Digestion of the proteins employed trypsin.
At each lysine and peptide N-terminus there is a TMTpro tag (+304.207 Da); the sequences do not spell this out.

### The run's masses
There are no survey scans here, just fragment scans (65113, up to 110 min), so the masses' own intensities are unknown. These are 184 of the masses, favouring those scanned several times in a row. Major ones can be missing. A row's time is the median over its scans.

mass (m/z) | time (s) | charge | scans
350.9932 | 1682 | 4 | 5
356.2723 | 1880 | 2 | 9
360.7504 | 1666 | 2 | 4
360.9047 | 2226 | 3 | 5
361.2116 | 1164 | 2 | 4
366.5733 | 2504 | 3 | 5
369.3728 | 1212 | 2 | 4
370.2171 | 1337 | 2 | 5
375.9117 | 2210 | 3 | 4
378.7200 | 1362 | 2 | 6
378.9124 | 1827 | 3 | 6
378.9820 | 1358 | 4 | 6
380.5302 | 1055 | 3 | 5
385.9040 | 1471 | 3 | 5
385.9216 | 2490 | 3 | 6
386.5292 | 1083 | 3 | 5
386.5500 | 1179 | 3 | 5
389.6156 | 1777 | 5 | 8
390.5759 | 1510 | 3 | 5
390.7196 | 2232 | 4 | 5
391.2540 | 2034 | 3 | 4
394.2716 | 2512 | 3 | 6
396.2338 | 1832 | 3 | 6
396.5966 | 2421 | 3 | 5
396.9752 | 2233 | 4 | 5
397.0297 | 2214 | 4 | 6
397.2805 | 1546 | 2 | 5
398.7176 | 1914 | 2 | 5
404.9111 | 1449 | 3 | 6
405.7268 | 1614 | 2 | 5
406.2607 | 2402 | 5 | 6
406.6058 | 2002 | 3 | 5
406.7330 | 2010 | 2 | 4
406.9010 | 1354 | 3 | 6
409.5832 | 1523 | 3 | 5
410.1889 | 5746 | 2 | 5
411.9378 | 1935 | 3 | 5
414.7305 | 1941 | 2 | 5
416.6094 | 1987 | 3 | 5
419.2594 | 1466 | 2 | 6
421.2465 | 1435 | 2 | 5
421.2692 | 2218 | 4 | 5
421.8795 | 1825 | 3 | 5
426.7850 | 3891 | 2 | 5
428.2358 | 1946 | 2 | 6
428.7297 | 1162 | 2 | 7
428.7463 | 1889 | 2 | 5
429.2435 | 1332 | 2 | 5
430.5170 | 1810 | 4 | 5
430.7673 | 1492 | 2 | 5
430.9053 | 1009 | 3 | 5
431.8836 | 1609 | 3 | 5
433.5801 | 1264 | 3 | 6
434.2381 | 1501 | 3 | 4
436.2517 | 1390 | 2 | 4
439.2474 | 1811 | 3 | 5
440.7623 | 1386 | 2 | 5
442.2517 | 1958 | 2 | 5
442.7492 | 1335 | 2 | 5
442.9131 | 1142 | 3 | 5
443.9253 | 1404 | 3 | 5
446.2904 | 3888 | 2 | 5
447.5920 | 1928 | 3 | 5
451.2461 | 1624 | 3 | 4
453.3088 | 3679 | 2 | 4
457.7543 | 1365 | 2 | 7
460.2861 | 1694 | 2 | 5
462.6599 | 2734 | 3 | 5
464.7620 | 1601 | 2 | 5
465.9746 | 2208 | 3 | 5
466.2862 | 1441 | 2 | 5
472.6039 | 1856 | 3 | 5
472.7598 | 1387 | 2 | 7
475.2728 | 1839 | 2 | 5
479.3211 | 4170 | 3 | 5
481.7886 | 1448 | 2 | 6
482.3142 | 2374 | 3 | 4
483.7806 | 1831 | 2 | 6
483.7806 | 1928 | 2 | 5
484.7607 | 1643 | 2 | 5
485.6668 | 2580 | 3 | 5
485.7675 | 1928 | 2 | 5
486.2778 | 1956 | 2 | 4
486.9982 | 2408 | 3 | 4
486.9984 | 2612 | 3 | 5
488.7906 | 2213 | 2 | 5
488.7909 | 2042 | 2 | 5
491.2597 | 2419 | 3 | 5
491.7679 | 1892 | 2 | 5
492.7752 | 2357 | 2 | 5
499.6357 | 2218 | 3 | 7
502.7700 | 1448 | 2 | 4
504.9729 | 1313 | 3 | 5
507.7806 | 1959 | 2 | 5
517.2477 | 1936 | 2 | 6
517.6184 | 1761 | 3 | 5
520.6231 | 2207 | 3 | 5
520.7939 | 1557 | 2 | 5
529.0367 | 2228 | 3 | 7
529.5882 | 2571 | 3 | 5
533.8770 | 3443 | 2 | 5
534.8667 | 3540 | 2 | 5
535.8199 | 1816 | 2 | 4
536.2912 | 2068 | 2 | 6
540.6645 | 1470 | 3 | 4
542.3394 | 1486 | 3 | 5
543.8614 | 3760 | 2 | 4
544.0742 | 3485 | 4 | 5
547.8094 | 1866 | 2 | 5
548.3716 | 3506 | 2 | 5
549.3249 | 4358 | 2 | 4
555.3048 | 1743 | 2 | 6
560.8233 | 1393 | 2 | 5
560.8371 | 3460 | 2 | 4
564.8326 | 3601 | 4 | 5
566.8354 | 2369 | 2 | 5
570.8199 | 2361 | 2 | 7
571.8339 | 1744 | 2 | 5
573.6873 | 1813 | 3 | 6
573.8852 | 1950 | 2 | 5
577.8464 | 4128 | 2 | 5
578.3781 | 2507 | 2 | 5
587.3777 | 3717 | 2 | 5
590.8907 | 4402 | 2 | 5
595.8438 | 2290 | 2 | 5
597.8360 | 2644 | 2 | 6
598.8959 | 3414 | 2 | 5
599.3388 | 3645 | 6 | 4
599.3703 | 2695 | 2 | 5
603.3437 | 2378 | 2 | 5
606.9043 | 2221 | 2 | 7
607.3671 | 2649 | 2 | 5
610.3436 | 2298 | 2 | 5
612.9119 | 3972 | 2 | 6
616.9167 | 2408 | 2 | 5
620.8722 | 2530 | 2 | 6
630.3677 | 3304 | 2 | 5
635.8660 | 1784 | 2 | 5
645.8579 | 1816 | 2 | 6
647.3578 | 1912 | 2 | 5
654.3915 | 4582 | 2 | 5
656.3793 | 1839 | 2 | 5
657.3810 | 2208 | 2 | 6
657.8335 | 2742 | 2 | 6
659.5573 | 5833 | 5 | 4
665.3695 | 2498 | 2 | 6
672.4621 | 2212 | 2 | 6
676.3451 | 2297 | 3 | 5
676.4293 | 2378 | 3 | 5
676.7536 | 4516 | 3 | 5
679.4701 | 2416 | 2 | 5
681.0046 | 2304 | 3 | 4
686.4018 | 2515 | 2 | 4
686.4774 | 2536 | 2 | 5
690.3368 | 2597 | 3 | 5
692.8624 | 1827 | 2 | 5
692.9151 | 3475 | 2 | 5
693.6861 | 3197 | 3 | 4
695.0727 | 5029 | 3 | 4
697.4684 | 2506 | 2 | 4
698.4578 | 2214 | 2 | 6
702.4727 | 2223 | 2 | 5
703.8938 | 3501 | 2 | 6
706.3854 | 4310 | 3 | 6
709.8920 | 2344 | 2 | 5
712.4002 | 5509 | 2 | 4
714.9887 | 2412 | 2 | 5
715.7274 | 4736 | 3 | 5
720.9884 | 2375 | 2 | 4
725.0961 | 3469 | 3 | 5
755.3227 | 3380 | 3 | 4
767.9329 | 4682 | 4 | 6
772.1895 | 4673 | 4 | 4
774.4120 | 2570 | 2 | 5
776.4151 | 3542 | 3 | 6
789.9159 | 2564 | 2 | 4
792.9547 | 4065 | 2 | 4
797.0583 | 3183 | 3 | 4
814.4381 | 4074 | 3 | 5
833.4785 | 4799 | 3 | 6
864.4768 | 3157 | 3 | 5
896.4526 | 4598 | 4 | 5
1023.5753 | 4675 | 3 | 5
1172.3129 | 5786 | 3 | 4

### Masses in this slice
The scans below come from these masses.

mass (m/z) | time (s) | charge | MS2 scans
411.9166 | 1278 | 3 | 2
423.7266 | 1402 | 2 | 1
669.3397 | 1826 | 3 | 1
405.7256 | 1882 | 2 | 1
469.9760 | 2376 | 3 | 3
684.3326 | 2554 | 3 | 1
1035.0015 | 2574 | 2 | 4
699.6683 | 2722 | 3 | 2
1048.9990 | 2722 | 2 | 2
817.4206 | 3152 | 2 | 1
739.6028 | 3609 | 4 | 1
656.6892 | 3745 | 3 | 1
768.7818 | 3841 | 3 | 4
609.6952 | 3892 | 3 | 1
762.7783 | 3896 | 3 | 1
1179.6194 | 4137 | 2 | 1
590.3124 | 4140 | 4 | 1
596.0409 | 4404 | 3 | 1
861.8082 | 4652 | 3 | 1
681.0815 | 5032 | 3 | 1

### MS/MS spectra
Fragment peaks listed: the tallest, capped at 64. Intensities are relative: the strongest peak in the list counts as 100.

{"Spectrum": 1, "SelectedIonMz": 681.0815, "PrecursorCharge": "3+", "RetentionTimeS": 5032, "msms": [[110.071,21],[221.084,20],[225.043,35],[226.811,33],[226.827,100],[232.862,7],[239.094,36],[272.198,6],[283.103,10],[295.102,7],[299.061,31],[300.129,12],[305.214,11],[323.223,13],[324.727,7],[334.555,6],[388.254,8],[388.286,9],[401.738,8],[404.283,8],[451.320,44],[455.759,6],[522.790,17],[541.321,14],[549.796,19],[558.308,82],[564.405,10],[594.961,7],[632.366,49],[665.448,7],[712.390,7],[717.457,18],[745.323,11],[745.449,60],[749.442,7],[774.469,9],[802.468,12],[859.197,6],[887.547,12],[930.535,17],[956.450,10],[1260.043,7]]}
Putative peptide: not identified

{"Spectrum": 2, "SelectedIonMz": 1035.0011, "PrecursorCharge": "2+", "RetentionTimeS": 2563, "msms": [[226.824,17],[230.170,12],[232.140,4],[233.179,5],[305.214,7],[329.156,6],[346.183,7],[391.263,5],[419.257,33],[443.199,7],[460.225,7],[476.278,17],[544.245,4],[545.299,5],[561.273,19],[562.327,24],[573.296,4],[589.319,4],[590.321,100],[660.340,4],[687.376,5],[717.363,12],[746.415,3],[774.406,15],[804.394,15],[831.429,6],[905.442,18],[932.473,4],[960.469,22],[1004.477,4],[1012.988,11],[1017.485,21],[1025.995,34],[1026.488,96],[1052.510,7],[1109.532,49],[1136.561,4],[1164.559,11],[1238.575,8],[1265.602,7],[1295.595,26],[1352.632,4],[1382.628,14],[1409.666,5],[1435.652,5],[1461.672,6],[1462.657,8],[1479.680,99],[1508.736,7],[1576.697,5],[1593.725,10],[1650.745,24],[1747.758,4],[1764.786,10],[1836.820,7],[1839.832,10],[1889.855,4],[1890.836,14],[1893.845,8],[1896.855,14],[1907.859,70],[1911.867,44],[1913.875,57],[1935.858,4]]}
Putative peptide: NGNPSGEGFTSGVTNNGR
Confidence: secure
Interpreted peaks:
m/z 232.140: y2
m/z 346.183: y3
m/z 460.225: y4
m/z 561.273: y5
m/z 660.340: y6
m/z 717.363: y7
m/z 804.394: y8
m/z 905.442: y9
m/z 1052.510: y10
m/z 1109.532: y11
m/z 1238.575: y12
m/z 1295.595: y13
m/z 1382.628: y14
m/z 1479.680: y15
m/z 1593.725: y16
m/z 1650.745: y17
m/z 419.257: b1
m/z 476.278: b2
m/z 590.321: b3
m/z 687.376: b4
m/z 774.406: b5
m/z 831.429: b6
m/z 960.469: b7
m/z 1017.485: b8
m/z 1164.559: b9
m/z 1265.602: b10
m/z 1352.632: b11
m/z 1409.666: b12
m/z 1508.736: b13
m/z 329.156: y3-NH3
m/z 443.199: y4-NH3
m/z 544.245: y5-NH3
m/z 1461.672: y15-H2O
m/z 1462.657: y15-NH3
m/z 1576.697: y16-NH3
m/z 573.296: b3-NH3
m/z 391.263: a1
m/z 562.327: a3
m/z 746.415: a5
m/z 932.473: a7
m/z 1136.561: a9
m/z 1025.995: precursor-H2O^2+
m/z 1026.488: precursor-NH3^2+
m/z 305.214: whole tag

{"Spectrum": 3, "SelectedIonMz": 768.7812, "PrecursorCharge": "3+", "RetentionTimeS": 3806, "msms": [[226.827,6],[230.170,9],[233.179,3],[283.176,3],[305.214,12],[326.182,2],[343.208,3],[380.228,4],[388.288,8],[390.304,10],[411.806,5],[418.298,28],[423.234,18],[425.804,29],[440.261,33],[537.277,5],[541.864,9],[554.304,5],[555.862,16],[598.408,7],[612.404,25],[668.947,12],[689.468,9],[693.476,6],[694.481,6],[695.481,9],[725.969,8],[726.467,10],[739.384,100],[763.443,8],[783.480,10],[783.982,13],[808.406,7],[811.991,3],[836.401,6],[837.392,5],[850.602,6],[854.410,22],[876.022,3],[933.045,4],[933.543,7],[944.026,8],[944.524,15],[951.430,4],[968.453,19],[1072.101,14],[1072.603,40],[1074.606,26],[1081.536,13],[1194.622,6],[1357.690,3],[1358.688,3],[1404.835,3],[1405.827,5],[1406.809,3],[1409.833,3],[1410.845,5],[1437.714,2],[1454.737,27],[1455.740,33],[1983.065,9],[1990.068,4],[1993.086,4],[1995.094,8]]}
Putative peptide: IKPYLLNN(deam)GQNPPAR
Confidence: secure
Interpreted peaks:
m/z 343.208: y3
m/z 440.261: y4
m/z 554.304: y5
m/z 739.384: y7
m/z 854.410: y8
m/z 968.453: y9
m/z 1081.536: y10
m/z 1194.622: y11
m/z 1357.690: y12
m/z 1454.737: y13
m/z 944.026: y14^2+
m/z 418.298: b1
m/z 850.602: b2
m/z 425.804: b2^2+
m/z 555.862: b4^2+
m/z 612.404: b5^2+
m/z 668.947: b6^2+
m/z 725.969: b7^2+
m/z 783.480: b8^2+
m/z 811.991: b9^2+
m/z 876.022: b10^2+
m/z 933.045: b11^2+
m/z 326.182: y3-NH3
m/z 423.234: y4-NH3
m/z 537.277: y5-NH3
m/z 837.392: y8-NH3
m/z 951.430: y9-NH3
m/z 1437.714: y13-NH3
m/z 390.304: a1
m/z 305.214: whole tag
m/z 726.467: b7^2+ 13C
m/z 783.982: b8^2+ 13C
m/z 933.543: b11^2+ 13C
m/z 944.524: y14^2+ 13C
m/z 1358.688: y12 13C
m/z 1455.740: y13 13C

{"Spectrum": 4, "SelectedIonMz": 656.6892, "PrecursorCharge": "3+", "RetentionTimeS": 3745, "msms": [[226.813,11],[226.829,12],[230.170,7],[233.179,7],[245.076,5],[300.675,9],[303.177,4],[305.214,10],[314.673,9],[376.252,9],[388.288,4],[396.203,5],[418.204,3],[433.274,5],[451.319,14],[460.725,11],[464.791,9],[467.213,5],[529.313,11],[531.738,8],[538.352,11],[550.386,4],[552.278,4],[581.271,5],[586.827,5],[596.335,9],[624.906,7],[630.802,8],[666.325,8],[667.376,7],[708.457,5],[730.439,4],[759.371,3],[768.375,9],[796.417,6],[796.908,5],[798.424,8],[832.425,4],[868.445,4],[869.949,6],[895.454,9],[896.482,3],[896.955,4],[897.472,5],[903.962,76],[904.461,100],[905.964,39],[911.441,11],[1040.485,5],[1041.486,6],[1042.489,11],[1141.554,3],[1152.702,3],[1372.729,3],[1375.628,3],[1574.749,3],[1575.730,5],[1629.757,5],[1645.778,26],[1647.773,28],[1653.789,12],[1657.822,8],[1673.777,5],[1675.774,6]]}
Putative peptide: not identified

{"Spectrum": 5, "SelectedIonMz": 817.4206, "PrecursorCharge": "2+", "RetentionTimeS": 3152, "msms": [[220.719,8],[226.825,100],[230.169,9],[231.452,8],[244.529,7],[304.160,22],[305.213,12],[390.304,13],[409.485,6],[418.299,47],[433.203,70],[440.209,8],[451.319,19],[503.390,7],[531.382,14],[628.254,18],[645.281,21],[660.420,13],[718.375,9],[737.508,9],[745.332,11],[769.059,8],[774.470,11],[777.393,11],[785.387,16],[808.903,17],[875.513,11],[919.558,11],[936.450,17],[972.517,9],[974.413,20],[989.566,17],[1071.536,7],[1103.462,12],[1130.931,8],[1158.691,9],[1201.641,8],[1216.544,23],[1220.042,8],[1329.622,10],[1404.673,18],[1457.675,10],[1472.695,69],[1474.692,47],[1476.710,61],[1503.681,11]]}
Putative peptide: LLENTNPDEER
Confidence: secure
Interpreted peaks:
m/z 304.160: y2
m/z 433.203: y3
m/z 645.281: y5
m/z 974.413: y8
m/z 1103.462: y9
m/z 1216.544: y10
m/z 418.299: b1
m/z 531.382: b2
m/z 660.420: b3
m/z 774.470: b4
m/z 875.513: b5
m/z 989.566: b6
m/z 1201.641: b8
m/z 628.254: y5-NH3
m/z 972.517: b6-NH3
m/z 390.304: a1
m/z 503.390: a2
m/z 808.903: precursor-NH3^2+
m/z 305.213: whole tag

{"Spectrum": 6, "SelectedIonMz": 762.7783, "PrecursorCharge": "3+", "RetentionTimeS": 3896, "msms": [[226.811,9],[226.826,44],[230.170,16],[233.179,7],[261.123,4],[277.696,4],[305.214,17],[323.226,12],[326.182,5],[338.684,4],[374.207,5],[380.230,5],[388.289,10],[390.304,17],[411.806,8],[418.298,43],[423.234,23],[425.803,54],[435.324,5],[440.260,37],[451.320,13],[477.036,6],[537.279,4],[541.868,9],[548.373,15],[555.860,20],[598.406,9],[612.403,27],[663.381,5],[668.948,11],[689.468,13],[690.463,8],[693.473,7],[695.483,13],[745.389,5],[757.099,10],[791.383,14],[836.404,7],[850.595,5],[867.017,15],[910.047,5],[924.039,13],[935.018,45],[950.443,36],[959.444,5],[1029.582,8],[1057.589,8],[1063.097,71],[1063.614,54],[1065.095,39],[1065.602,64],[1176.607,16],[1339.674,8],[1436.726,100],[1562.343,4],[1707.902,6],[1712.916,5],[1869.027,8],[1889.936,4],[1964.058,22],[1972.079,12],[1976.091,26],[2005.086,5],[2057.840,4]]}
Putative peptide: IKPYLLNN(-nh3)GQNPPAR
Confidence: outside chance
Runners-up: IKPYLLN(-nh3)NGQNPPAR, outside chance; IKPYLLNNGQ(-nh3)NPPAR, outside chance
Interpreted peaks, taking the likeliest candidate:
m/z 440.260: y4
m/z 836.404: y8
m/z 950.443: y9
m/z 1176.607: y11
m/z 1339.674: y12
m/z 1436.726: y13
m/z 1869.027: y14
m/z 935.018: y14^2+
m/z 418.298: b1
m/z 850.595: b2
m/z 425.803: b2^2+
m/z 555.860: b4^2+
m/z 612.403: b5^2+
m/z 668.948: b6^2+
m/z 867.017: b10^2+
m/z 924.039: b11^2+
m/z 326.182: y3-NH3
m/z 423.234: y4-NH3
m/z 537.279: y5-NH3
m/z 390.304: a1
m/z 757.099: precursor-NH3^3+
m/z 261.123: internal PY
m/z 374.207: internal PYL
m/z 305.214: whole tag

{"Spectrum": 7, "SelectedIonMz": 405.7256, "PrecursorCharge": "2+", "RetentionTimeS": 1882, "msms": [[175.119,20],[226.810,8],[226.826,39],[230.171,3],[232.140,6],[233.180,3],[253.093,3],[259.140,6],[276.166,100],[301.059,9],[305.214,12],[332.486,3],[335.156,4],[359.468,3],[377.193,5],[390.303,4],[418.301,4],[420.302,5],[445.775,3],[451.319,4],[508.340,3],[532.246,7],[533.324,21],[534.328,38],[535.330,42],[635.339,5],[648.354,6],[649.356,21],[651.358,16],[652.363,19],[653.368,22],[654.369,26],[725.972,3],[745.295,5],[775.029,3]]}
Putative peptide: no peptide assigned

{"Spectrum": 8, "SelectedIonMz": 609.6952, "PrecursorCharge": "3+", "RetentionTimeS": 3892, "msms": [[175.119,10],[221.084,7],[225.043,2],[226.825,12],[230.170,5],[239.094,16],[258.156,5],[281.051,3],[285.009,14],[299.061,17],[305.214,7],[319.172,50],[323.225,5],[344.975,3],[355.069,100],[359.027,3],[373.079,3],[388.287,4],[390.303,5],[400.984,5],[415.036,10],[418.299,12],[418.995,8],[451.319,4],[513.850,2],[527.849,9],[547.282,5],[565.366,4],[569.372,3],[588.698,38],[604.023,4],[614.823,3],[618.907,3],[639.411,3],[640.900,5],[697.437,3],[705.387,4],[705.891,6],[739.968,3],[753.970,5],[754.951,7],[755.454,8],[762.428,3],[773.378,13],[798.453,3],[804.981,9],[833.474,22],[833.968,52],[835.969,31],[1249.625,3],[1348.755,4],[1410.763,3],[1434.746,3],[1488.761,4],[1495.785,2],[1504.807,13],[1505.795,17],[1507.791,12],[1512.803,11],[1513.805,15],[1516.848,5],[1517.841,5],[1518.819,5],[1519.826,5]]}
Putative peptide: LFGKPEIDGSR
Confidence: probable
Interpreted peaks:
m/z 175.119: y1
m/z 319.172: y3
m/z 547.282: y5
m/z 773.378: y7
m/z 705.387: y10^2+
m/z 418.299: b1
m/z 565.366: b2
m/z 527.849: b4^2+
m/z 640.900: b6^2+
m/z 697.437: b7^2+
m/z 754.951: b8^2+
m/z 390.303: a1
m/z 305.214: whole tag
m/z 705.891: y10^2+ 13C
m/z 755.454: b8^2+ 13C

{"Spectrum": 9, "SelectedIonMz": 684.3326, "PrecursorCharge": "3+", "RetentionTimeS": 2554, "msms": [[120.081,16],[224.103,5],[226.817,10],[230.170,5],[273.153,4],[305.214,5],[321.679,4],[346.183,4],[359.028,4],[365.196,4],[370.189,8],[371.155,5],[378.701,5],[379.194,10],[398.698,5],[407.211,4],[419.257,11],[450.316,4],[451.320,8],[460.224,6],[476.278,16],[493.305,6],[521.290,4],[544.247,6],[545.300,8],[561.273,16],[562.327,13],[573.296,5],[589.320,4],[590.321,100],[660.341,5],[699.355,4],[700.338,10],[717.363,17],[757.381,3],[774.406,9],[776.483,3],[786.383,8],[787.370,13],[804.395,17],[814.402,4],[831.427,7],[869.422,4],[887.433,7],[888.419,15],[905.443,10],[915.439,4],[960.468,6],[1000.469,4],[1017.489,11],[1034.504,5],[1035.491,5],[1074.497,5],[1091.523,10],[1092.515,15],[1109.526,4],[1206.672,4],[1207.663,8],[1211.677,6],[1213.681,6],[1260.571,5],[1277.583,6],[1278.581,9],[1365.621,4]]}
Against scan 2, this peptide measures about 18.01 Da lighter. The peaks in common include that scan's b7, b8, y3, y4, y5, y6, y7 and y8. Moved by the same mass: scan 2's y9 to 887.433, y10 to 1034.504, y11 to 1091.523, y13 to 1277.583.
Putative peptide: NGNPSGEGFT(-h2o)SGVTNNGR
Confidence: probable
Interpreted peaks:
m/z 346.183: y3
m/z 460.224: y4
m/z 561.273: y5
m/z 660.341: y6
m/z 717.363: y7
m/z 804.395: y8
m/z 887.433: y9
m/z 1034.504: y10
m/z 1091.523: y11
m/z 1277.583: y13
m/z 419.257: b1
m/z 476.278: b2
m/z 590.321: b3
m/z 774.406: b5
m/z 831.427: b6
m/z 960.468: b7
m/z 1017.489: b8
m/z 544.247: y5-NH3
m/z 699.355: y7-H2O
m/z 700.338: y7-NH3
m/z 786.383: y8-H2O
m/z 787.370: y8-NH3
m/z 869.422: y9-H2O
m/z 1074.497: y11-NH3
m/z 573.296: b3-NH3
m/z 757.381: b5-NH3
m/z 814.402: b6-NH3
m/z 1000.469: b8-NH3
m/z 562.327: a3
m/z 371.155: internal PSGE
m/z 120.081: imm. F
m/z 305.214: whole tag
m/z 1278.581: y13 13C

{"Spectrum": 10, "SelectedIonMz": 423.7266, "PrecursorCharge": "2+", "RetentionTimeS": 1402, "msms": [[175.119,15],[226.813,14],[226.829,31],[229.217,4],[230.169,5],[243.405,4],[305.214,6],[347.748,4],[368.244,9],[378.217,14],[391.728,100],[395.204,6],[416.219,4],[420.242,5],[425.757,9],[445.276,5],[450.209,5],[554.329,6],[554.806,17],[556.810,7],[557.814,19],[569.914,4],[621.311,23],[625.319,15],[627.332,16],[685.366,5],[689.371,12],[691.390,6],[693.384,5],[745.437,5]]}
Putative peptide: no peptide assigned

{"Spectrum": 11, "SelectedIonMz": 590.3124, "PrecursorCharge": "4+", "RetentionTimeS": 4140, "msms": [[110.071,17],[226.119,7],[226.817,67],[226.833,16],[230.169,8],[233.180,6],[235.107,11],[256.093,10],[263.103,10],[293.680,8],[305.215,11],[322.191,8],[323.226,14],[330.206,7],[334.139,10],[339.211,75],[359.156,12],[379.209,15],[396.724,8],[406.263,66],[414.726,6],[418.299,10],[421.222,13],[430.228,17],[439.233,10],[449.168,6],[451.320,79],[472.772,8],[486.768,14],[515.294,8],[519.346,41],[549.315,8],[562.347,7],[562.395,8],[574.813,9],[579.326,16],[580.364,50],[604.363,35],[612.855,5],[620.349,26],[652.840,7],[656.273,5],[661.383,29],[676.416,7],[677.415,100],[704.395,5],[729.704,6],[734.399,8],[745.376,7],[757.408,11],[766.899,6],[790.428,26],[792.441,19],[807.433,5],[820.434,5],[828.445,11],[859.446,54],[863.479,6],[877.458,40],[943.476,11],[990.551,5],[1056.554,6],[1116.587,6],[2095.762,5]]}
Putative peptide: TPTGESIGSVDFADPEK
Confidence: secure
Interpreted peaks:
m/z 451.320: y1
m/z 580.364: y2
m/z 677.415: y3
m/z 339.211: y3^2+
m/z 792.441: y4
m/z 396.724: y4^2+
m/z 863.479: y5
m/z 406.263: b1
m/z 604.363: b3
m/z 661.383: b4
m/z 790.428: b5
m/z 877.458: b6
m/z 990.551: b7
m/z 562.347: y2-H2O
m/z 330.206: y3-H2O^2+
m/z 859.446: b6-H2O
m/z 1116.587: b9-H2O
m/z 235.107: internal DF-CO
m/z 263.103: internal DF
m/z 334.139: internal DFA
m/z 359.156: internal GSVD
m/z 449.168: internal DFAD
m/z 305.215: whole tag

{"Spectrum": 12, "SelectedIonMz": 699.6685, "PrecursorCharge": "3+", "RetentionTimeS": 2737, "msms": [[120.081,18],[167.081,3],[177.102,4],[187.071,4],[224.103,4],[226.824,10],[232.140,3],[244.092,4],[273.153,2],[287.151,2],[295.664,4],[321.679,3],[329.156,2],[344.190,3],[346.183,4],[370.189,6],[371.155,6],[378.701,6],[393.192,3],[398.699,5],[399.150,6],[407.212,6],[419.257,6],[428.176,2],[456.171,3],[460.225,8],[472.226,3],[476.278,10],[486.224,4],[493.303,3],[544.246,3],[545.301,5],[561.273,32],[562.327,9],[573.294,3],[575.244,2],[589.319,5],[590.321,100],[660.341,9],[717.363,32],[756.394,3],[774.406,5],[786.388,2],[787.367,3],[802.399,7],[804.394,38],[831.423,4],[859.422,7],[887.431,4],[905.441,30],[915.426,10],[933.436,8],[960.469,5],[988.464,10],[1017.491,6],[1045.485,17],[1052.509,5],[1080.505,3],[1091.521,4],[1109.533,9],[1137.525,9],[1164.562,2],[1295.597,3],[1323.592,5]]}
Putative peptide: NGNPS(fo)GEGFTSGVTNNGR
Confidence: uncertain
Runners-up: NGNPSGEGFT(fo)SGVTNNGR, outside chance
Interpreted peaks, taking the likeliest candidate:
m/z 232.140: y2
m/z 346.183: y3
m/z 460.225: y4
m/z 561.273: y5
m/z 660.341: y6
m/z 717.363: y7
m/z 804.394: y8
m/z 905.441: y9
m/z 1052.509: y10
m/z 1109.533: y11
m/z 1295.597: y13
m/z 419.257: b1
m/z 476.278: b2
m/z 590.321: b3
m/z 802.399: b5
m/z 859.422: b6
m/z 988.464: b7
m/z 1045.485: b8
m/z 329.156: y3-NH3
m/z 544.246: y5-NH3
m/z 786.388: y8-H2O
m/z 787.367: y8-NH3
m/z 887.431: y9-H2O
m/z 1091.521: y11-H2O
m/z 573.294: b3-NH3
m/z 562.327: a3
m/z 774.406: a5
m/z 831.423: a6
m/z 960.469: a7
m/z 1017.491: a8
m/z 187.071: internal GE
m/z 244.092: internal GEG
m/z 399.150: internal PS(fo)GE
m/z 456.171: internal PS(fo)GEG
m/z 120.081: imm. F

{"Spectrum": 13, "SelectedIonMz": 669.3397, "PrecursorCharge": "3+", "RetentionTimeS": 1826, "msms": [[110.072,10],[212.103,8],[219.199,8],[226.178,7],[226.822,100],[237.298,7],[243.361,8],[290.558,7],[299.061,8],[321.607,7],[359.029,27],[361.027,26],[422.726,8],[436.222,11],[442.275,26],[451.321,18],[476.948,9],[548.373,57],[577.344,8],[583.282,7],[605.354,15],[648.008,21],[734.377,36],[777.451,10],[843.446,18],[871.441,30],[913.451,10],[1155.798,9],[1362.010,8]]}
Putative peptide: HYEHPNM(ox)DNPK
Confidence: secure
Interpreted peaks:
m/z 451.321: y1
m/z 548.373: y2
m/z 777.451: y4
m/z 442.275: b1
m/z 734.377: b3
m/z 871.441: b4
m/z 436.222: b4^2+
m/z 577.344: a2
m/z 843.446: a4
m/z 648.008: precursor-CH4SO^3+
m/z 110.072: imm. H

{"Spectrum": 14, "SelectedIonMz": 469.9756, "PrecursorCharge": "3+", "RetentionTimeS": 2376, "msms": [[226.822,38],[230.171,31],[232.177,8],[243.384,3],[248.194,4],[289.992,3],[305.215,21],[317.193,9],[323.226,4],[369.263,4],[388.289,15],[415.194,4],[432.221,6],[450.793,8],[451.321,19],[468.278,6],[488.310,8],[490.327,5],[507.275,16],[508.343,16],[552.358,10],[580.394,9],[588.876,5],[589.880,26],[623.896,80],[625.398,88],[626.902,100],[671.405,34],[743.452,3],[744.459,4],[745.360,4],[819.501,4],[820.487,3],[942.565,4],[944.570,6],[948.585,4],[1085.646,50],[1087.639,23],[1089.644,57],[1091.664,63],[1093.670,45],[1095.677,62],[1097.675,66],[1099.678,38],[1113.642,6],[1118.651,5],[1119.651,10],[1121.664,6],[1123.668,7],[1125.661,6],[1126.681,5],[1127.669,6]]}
Putative peptide: unassigned

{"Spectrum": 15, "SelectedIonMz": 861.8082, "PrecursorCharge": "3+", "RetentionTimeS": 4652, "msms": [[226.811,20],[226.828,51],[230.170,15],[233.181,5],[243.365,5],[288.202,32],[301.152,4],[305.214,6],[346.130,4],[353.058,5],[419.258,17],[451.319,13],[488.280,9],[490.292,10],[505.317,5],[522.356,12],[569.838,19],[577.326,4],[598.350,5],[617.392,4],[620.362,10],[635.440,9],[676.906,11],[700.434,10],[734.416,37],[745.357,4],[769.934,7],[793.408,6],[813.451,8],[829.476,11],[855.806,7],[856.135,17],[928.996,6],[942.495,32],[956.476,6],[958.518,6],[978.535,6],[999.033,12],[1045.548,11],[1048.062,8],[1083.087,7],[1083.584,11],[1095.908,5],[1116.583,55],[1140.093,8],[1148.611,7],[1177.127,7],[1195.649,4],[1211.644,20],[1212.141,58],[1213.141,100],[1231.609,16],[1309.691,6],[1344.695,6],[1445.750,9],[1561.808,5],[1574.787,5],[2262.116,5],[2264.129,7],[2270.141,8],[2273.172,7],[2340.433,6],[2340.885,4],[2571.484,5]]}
Putative peptide: NASKETIDASEELVAEIR
Confidence: secure
Interpreted peaks:
m/z 288.202: y2
m/z 488.280: y4
m/z 700.434: y6
m/z 829.476: y7
m/z 958.518: y8
m/z 1045.548: y9
m/z 1116.583: y10
m/z 1231.609: y11
m/z 1344.695: y12
m/z 1445.750: y13
m/z 1574.787: y14
m/z 1083.087: y17^2+
m/z 419.258: b1
m/z 490.292: b2
m/z 577.326: b3
m/z 505.317: b4^2+
m/z 569.838: b5^2+
m/z 620.362: b6^2+
m/z 676.906: b7^2+
m/z 734.416: b8^2+
m/z 769.934: b9^2+
m/z 813.451: b10^2+
m/z 942.495: b12^2+
m/z 999.033: b13^2+
m/z 1148.611: b16^2+
m/z 1140.093: b16-NH3^2+
m/z 855.806: precursor-H2O^3+
m/z 856.135: precursor-NH3^3+
m/z 305.214: whole tag
m/z 1083.584: y17^2+ 13C

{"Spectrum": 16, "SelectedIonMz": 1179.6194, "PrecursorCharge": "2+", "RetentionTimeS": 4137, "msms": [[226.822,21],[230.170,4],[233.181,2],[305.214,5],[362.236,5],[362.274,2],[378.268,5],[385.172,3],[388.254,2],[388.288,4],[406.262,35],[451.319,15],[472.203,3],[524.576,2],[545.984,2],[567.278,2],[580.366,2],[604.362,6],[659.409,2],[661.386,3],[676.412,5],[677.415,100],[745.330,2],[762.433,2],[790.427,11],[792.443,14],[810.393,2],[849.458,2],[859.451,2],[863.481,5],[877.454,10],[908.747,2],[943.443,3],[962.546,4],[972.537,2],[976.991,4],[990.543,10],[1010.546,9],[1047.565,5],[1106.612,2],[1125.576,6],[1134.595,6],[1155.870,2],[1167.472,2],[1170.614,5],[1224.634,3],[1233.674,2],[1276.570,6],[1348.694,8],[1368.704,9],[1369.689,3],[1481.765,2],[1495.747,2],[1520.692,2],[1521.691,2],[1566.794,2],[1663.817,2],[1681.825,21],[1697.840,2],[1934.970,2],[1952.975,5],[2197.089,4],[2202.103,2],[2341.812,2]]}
The same neutral mass as scan 11, at another charge and at about the same time. Shared peaks include that scan's b5, b6, b7, y1, y2, y3, y4 and y5.
Putative peptide: TPTGESIGSVDFADPEK
Confidence: secure
Interpreted peaks:
m/z 451.319: y1
m/z 580.366: y2
m/z 677.415: y3
m/z 792.443: y4
m/z 863.481: y5
m/z 1010.546: y6
m/z 1125.576: y7
m/z 1224.634: y8
m/z 1368.704: y10
m/z 1697.840: y13
m/z 1952.975: y16
m/z 976.991: y16^2+
m/z 406.262: b1
m/z 604.362: b3
m/z 661.386: b4
m/z 790.427: b5
m/z 877.454: b6
m/z 990.543: b7
m/z 1047.565: b8
m/z 1134.595: b9
m/z 1233.674: b10
m/z 1348.694: b11
m/z 1495.747: b12
m/z 1566.794: b13
m/z 1681.825: b14
m/z 659.409: y3-H2O
m/z 1934.970: y16-H2O
m/z 859.451: b6-H2O
m/z 972.537: b7-H2O
m/z 1663.817: b14-H2O
m/z 378.268: a1
m/z 762.433: a5
m/z 849.458: a6
m/z 962.546: a7
m/z 1170.614: precursor-H2O^2+
m/z 385.172: internal PTGE
m/z 472.203: internal PTGES
m/z 305.214: whole tag

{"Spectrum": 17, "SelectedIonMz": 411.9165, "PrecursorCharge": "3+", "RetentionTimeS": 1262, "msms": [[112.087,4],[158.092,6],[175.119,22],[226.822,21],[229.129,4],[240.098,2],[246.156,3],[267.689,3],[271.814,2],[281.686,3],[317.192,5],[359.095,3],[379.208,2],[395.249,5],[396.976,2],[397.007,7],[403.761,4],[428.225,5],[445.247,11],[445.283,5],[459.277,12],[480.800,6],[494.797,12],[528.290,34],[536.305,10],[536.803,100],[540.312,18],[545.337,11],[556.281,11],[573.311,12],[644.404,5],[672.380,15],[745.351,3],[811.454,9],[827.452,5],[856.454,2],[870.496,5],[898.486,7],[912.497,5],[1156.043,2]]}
Putative peptide: TRVQQAAR
Confidence: secure
Interpreted peaks:
m/z 175.119: y1
m/z 246.156: y2
m/z 317.192: y3
m/z 445.247: y4
m/z 573.311: y5
m/z 672.380: y6
m/z 281.686: b2^2+
m/z 395.249: b4^2+
m/z 459.277: b5^2+
m/z 494.797: b6^2+
m/z 158.092: y1-NH3
m/z 229.129: y2-NH3
m/z 428.225: y4-NH3
m/z 556.281: y5-NH3
m/z 811.454: y7-NH3
m/z 545.337: b2-NH3
m/z 644.404: b3-NH3
m/z 112.087: imm. R-NH3

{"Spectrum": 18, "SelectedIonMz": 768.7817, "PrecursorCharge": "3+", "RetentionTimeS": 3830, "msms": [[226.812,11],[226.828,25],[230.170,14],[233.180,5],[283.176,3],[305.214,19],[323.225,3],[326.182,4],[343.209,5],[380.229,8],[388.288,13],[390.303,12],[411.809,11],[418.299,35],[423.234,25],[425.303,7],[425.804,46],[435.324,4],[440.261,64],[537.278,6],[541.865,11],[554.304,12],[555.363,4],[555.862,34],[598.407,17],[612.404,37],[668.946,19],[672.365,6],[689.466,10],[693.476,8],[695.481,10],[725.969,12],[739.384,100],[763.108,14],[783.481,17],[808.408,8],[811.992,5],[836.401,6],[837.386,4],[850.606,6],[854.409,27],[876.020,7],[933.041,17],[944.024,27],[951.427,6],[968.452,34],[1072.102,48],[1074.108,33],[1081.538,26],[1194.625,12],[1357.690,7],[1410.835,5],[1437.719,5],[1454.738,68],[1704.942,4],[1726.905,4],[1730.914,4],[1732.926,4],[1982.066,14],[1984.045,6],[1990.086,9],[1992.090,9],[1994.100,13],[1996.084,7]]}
The same precursor as scan 3 and at about the same time. The peaks in common include scan 3's y7, y8, y9, y10, y11, y12, y13 and y14^2+.
Putative peptide: IKPYLLNN(deam)GQNPPAR
Confidence: secure
Interpreted peaks:
m/z 343.209: y3
m/z 440.261: y4
m/z 554.304: y5
m/z 739.384: y7
m/z 854.409: y8
m/z 968.452: y9
m/z 1081.538: y10
m/z 1194.625: y11
m/z 1357.690: y12
m/z 1454.738: y13
m/z 944.024: y14^2+
m/z 418.299: b1
m/z 850.606: b2
m/z 425.804: b2^2+
m/z 555.862: b4^2+
m/z 612.404: b5^2+
m/z 668.946: b6^2+
m/z 725.969: b7^2+
m/z 783.481: b8^2+
m/z 811.992: b9^2+
m/z 876.020: b10^2+
m/z 933.041: b11^2+
m/z 326.182: y3-NH3
m/z 423.234: y4-NH3
m/z 537.278: y5-NH3
m/z 837.386: y8-NH3
m/z 951.427: y9-NH3
m/z 1437.719: y13-NH3
m/z 390.303: a1
m/z 763.108: precursor-NH3^3+
m/z 305.214: whole tag

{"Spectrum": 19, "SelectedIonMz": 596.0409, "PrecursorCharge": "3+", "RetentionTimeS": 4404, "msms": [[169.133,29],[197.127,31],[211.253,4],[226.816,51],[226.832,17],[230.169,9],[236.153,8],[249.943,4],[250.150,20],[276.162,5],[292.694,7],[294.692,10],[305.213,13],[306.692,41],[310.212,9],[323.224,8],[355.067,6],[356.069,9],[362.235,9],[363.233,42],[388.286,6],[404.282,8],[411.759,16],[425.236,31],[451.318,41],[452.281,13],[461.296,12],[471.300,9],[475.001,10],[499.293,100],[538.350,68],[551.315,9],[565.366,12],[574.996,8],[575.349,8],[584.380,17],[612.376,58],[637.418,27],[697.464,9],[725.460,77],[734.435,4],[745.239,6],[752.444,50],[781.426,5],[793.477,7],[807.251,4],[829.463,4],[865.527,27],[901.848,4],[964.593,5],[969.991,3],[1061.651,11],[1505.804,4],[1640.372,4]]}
Putative peptide: GHLLPVIDVSK
Confidence: secure
Interpreted peaks:
m/z 451.318: y1
m/z 538.350: y2
m/z 637.418: y3
m/z 752.444: y4
m/z 865.527: y5
m/z 964.593: y6
m/z 1061.651: y7
m/z 362.235: b1
m/z 499.293: b2
m/z 250.150: b2^2+
m/z 612.376: b3
m/z 306.692: b3^2+
m/z 725.460: b4
m/z 363.233: b4^2+
m/z 411.759: b5^2+
m/z 461.296: b6^2+
m/z 575.349: b8^2+
m/z 734.435: y4-H2O
m/z 471.300: a2
m/z 584.380: a3
m/z 697.464: a4
m/z 169.133: internal PV-CO
m/z 197.127: internal PV
m/z 310.212: internal LPV
m/z 425.236: internal PVID
m/z 305.213: whole tag

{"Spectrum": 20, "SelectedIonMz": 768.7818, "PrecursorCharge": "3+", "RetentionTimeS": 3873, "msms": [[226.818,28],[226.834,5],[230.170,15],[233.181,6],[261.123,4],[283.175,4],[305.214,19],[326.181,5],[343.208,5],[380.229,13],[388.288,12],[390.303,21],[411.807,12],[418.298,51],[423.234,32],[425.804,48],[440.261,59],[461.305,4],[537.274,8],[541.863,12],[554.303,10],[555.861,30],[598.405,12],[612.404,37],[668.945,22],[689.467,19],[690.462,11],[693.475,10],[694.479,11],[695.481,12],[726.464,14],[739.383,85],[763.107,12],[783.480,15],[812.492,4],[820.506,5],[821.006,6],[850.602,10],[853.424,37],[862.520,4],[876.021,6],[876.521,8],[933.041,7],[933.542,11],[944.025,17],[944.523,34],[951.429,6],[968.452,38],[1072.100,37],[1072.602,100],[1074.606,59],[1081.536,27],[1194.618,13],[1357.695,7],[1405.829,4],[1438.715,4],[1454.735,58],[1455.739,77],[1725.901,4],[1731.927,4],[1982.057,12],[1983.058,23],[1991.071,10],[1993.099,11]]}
Same precursor as scan 18. A modification may sit on another residue here, which would move the fragments between the two sites. The peaks in common include scan 18's y5, y7, y9, y10, y11, y12, y13 and y14^2+.
Putative peptide: IKPYLLN(deam)NGQNPPAR
Confidence: secure
Interpreted peaks:
m/z 343.208: y3
m/z 440.261: y4
m/z 554.303: y5
m/z 739.383: y7
m/z 853.424: y8
m/z 968.452: y9
m/z 1081.536: y10
m/z 1194.618: y11
m/z 1357.695: y12
m/z 1454.735: y13
m/z 944.025: y14^2+
m/z 418.298: b1
m/z 850.602: b2
m/z 425.804: b2^2+
m/z 555.861: b4^2+
m/z 612.404: b5^2+
m/z 668.945: b6^2+
m/z 726.464: b7^2+
m/z 783.480: b8^2+
m/z 876.021: b10^2+
m/z 933.041: b11^2+
m/z 326.181: y3-NH3
m/z 423.234: y4-NH3
m/z 537.274: y5-NH3
m/z 951.429: y9-NH3
m/z 390.303: a1
m/z 763.107: precursor-NH3^3+
m/z 261.123: internal PY
m/z 305.214: whole tag
m/z 876.521: b10^2+ 13C
m/z 933.542: b11^2+ 13C
m/z 944.523: y14^2+ 13C
m/z 1455.739: y13 13C

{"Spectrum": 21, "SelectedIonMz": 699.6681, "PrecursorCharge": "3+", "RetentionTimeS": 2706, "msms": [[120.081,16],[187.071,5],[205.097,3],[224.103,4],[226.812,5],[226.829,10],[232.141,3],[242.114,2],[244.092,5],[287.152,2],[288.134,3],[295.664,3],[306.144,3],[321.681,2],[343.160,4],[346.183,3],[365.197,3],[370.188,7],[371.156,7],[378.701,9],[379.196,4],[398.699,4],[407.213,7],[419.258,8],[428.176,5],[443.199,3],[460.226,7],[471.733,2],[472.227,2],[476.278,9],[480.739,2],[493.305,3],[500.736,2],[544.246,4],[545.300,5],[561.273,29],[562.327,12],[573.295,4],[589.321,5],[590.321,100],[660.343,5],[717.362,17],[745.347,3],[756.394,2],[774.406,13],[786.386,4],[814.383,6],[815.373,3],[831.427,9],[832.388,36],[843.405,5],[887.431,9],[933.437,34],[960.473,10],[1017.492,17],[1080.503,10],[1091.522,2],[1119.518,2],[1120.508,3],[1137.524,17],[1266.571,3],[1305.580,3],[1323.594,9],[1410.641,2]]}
Relative to scan 2, the neutral mass is about 27.99 Da heavier. The peaks in common include scan 2's b7, b8, y2, y3, y4, y5, y6 and y7. Moved by the same mass: that scan's y8 to 832.388, y9 to 933.437, y10 to 1080.503, y11 to 1137.524, y12 to 1266.571.
Putative peptide: NGNPSGEGFTS(fo)GVTNNGR
Confidence: probable
Interpreted peaks:
m/z 232.141: y2
m/z 346.183: y3
m/z 460.226: y4
m/z 561.273: y5
m/z 660.343: y6
m/z 717.362: y7
m/z 832.388: y8
m/z 933.437: y9
m/z 1080.503: y10
m/z 1137.524: y11
m/z 1266.571: y12
m/z 1323.594: y13
m/z 419.258: b1
m/z 476.278: b2
m/z 590.321: b3
m/z 774.406: b5
m/z 831.427: b6
m/z 960.473: b7
m/z 1017.492: b8
m/z 443.199: y4-NH3
m/z 544.246: y5-NH3
m/z 814.383: y8-H2O
m/z 1119.518: y11-H2O
m/z 1120.508: y11-NH3
m/z 1305.580: y13-H2O
m/z 573.295: b3-NH3
m/z 756.394: b5-H2O
m/z 562.327: a3
m/z 187.071: internal GE
m/z 205.097: internal GF
m/z 224.103: internal PSG-H2O
m/z 242.114: internal PSG
m/z 244.092: internal GEG
m/z 288.134: internal GFT-H2O
m/z 306.144: internal GFT
m/z 371.156: internal PSGE
m/z 428.176: internal PSGEG
m/z 120.081: imm. F

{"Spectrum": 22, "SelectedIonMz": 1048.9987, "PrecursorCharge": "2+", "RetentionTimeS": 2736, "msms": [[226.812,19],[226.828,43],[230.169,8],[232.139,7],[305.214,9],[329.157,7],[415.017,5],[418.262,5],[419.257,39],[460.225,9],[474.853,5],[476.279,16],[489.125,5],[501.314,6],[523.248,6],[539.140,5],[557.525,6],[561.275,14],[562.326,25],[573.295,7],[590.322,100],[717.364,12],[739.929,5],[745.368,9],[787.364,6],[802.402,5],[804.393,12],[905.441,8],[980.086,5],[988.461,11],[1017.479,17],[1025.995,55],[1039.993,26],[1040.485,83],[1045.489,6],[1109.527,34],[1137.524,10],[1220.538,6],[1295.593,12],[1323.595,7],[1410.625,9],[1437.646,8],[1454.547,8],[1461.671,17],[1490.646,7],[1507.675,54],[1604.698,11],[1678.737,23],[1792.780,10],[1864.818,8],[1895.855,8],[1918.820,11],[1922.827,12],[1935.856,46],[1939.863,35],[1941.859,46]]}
The same neutral mass as scan 21, in a different charge state. A modification may sit on another residue here, which would move the fragments between the two sites. The peaks in common include that scan's b1, b2, b3, y2, y4, y5 and y7.
Putative peptide: NGNPS(fo)GEGFTSGVTNNGR
Confidence: probable
Interpreted peaks:
m/z 232.139: y2
m/z 460.225: y4
m/z 561.275: y5
m/z 717.364: y7
m/z 804.393: y8
m/z 905.441: y9
m/z 1109.527: y11
m/z 1295.593: y13
m/z 1410.625: y14
m/z 1507.675: y15
m/z 1678.737: y17
m/z 419.257: b1
m/z 476.279: b2
m/z 590.322: b3
m/z 802.402: b5
m/z 988.461: b7
m/z 1045.489: b8
m/z 1437.646: b12
m/z 329.157: y3-NH3
m/z 787.364: y8-NH3
m/z 1490.646: y15-NH3
m/z 1604.698: y16-NH3
m/z 573.295: b3-NH3
m/z 562.326: a3
m/z 1039.993: precursor-H2O^2+
m/z 1040.485: precursor-NH3^2+
m/z 305.214: whole tag

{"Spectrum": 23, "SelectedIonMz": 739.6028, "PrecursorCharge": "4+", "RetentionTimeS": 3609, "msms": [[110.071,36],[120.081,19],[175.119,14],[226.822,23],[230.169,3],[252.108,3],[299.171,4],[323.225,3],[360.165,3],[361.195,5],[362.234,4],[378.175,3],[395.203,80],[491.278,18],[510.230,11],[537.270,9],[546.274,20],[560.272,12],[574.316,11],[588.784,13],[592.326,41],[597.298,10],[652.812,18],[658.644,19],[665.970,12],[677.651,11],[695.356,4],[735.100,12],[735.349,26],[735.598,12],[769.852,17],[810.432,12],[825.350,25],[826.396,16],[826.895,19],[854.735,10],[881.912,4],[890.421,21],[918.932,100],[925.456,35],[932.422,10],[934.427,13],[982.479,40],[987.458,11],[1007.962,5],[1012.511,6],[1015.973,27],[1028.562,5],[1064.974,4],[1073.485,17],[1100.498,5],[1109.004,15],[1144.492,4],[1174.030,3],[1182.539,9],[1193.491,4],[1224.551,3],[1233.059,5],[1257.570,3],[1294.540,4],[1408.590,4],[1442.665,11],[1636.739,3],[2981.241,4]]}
Putative peptide: GETFADGHGQLLNTNRDWEDGYR
Confidence: secure
Interpreted peaks:
m/z 175.119: y1
m/z 395.203: y3
m/z 510.230: y4
m/z 825.350: y6
m/z 769.852: y12^2+
m/z 826.396: y13^2+
m/z 890.421: y14^2+
m/z 918.932: y15^2+
m/z 987.458: y16^2+
m/z 658.644: y16^3+
m/z 1015.973: y17^2+
m/z 677.651: y17^3+
m/z 1073.485: y18^2+
m/z 1109.004: y19^2+
m/z 1182.539: y20^2+
m/z 1233.059: y21^2+
m/z 362.234: b1
m/z 491.278: b2
m/z 592.326: b3
m/z 810.432: b5
m/z 925.456: b6
m/z 982.479: b7
m/z 560.272: b8^2+
m/z 588.784: b9^2+
m/z 652.812: b10^2+
m/z 378.175: y3-NH3
m/z 1193.491: y9-NH3
m/z 1294.540: y10-NH3
m/z 1408.590: y11-NH3
m/z 881.912: y14-NH3^2+
m/z 1064.974: y18-NH3^2+
m/z 1100.498: y19-NH3^2+
m/z 1174.030: y20-NH3^2+
m/z 1224.551: y21-NH3^2+
m/z 574.316: b3-H2O
m/z 735.100: precursor-H2O^4+
m/z 735.349: precursor-NH3^4+
m/z 252.108: internal GHG
m/z 299.171: internal GQL
m/z 110.071: imm. H
m/z 120.081: imm. F
m/z 735.598: precursor-NH3^4+ 13C
m/z 826.895: y13^2+ 13C

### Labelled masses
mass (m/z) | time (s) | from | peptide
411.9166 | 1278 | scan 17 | TRVQQAAR
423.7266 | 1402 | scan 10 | unknown
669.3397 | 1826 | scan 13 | HYEHPNM(ox)DNPK
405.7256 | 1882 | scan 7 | unknown
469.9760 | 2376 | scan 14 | unknown
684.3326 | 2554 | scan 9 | NGNPSGEGFT(-h2o)SGVTNNGR
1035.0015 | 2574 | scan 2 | NGNPSGEGFTSGVTNNGR
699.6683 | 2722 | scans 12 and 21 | NGNPSGEGFTS(fo)GVTNNGR
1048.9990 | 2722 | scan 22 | NGNPS(fo)GEGFTSGVTNNGR
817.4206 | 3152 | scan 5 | LLENTNPDEER
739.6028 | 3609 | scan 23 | GETFADGHGQLLNTNRDWEDGYR
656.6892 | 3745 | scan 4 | unknown
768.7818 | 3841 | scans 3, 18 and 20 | IKPYLLNN(deam)GQNPPAR
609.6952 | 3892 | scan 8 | LFGKPEIDGSR
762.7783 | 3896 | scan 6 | IKPYLLNN(-nh3)GQNPPAR (only a guess)
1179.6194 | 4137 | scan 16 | TPTGESIGSVDFADPEK
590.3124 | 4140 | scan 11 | TPTGESIGSVDFADPEK
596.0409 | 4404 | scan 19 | GHLLPVIDVSK
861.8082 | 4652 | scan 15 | NASKETIDASEELVAEIR
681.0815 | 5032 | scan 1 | unknown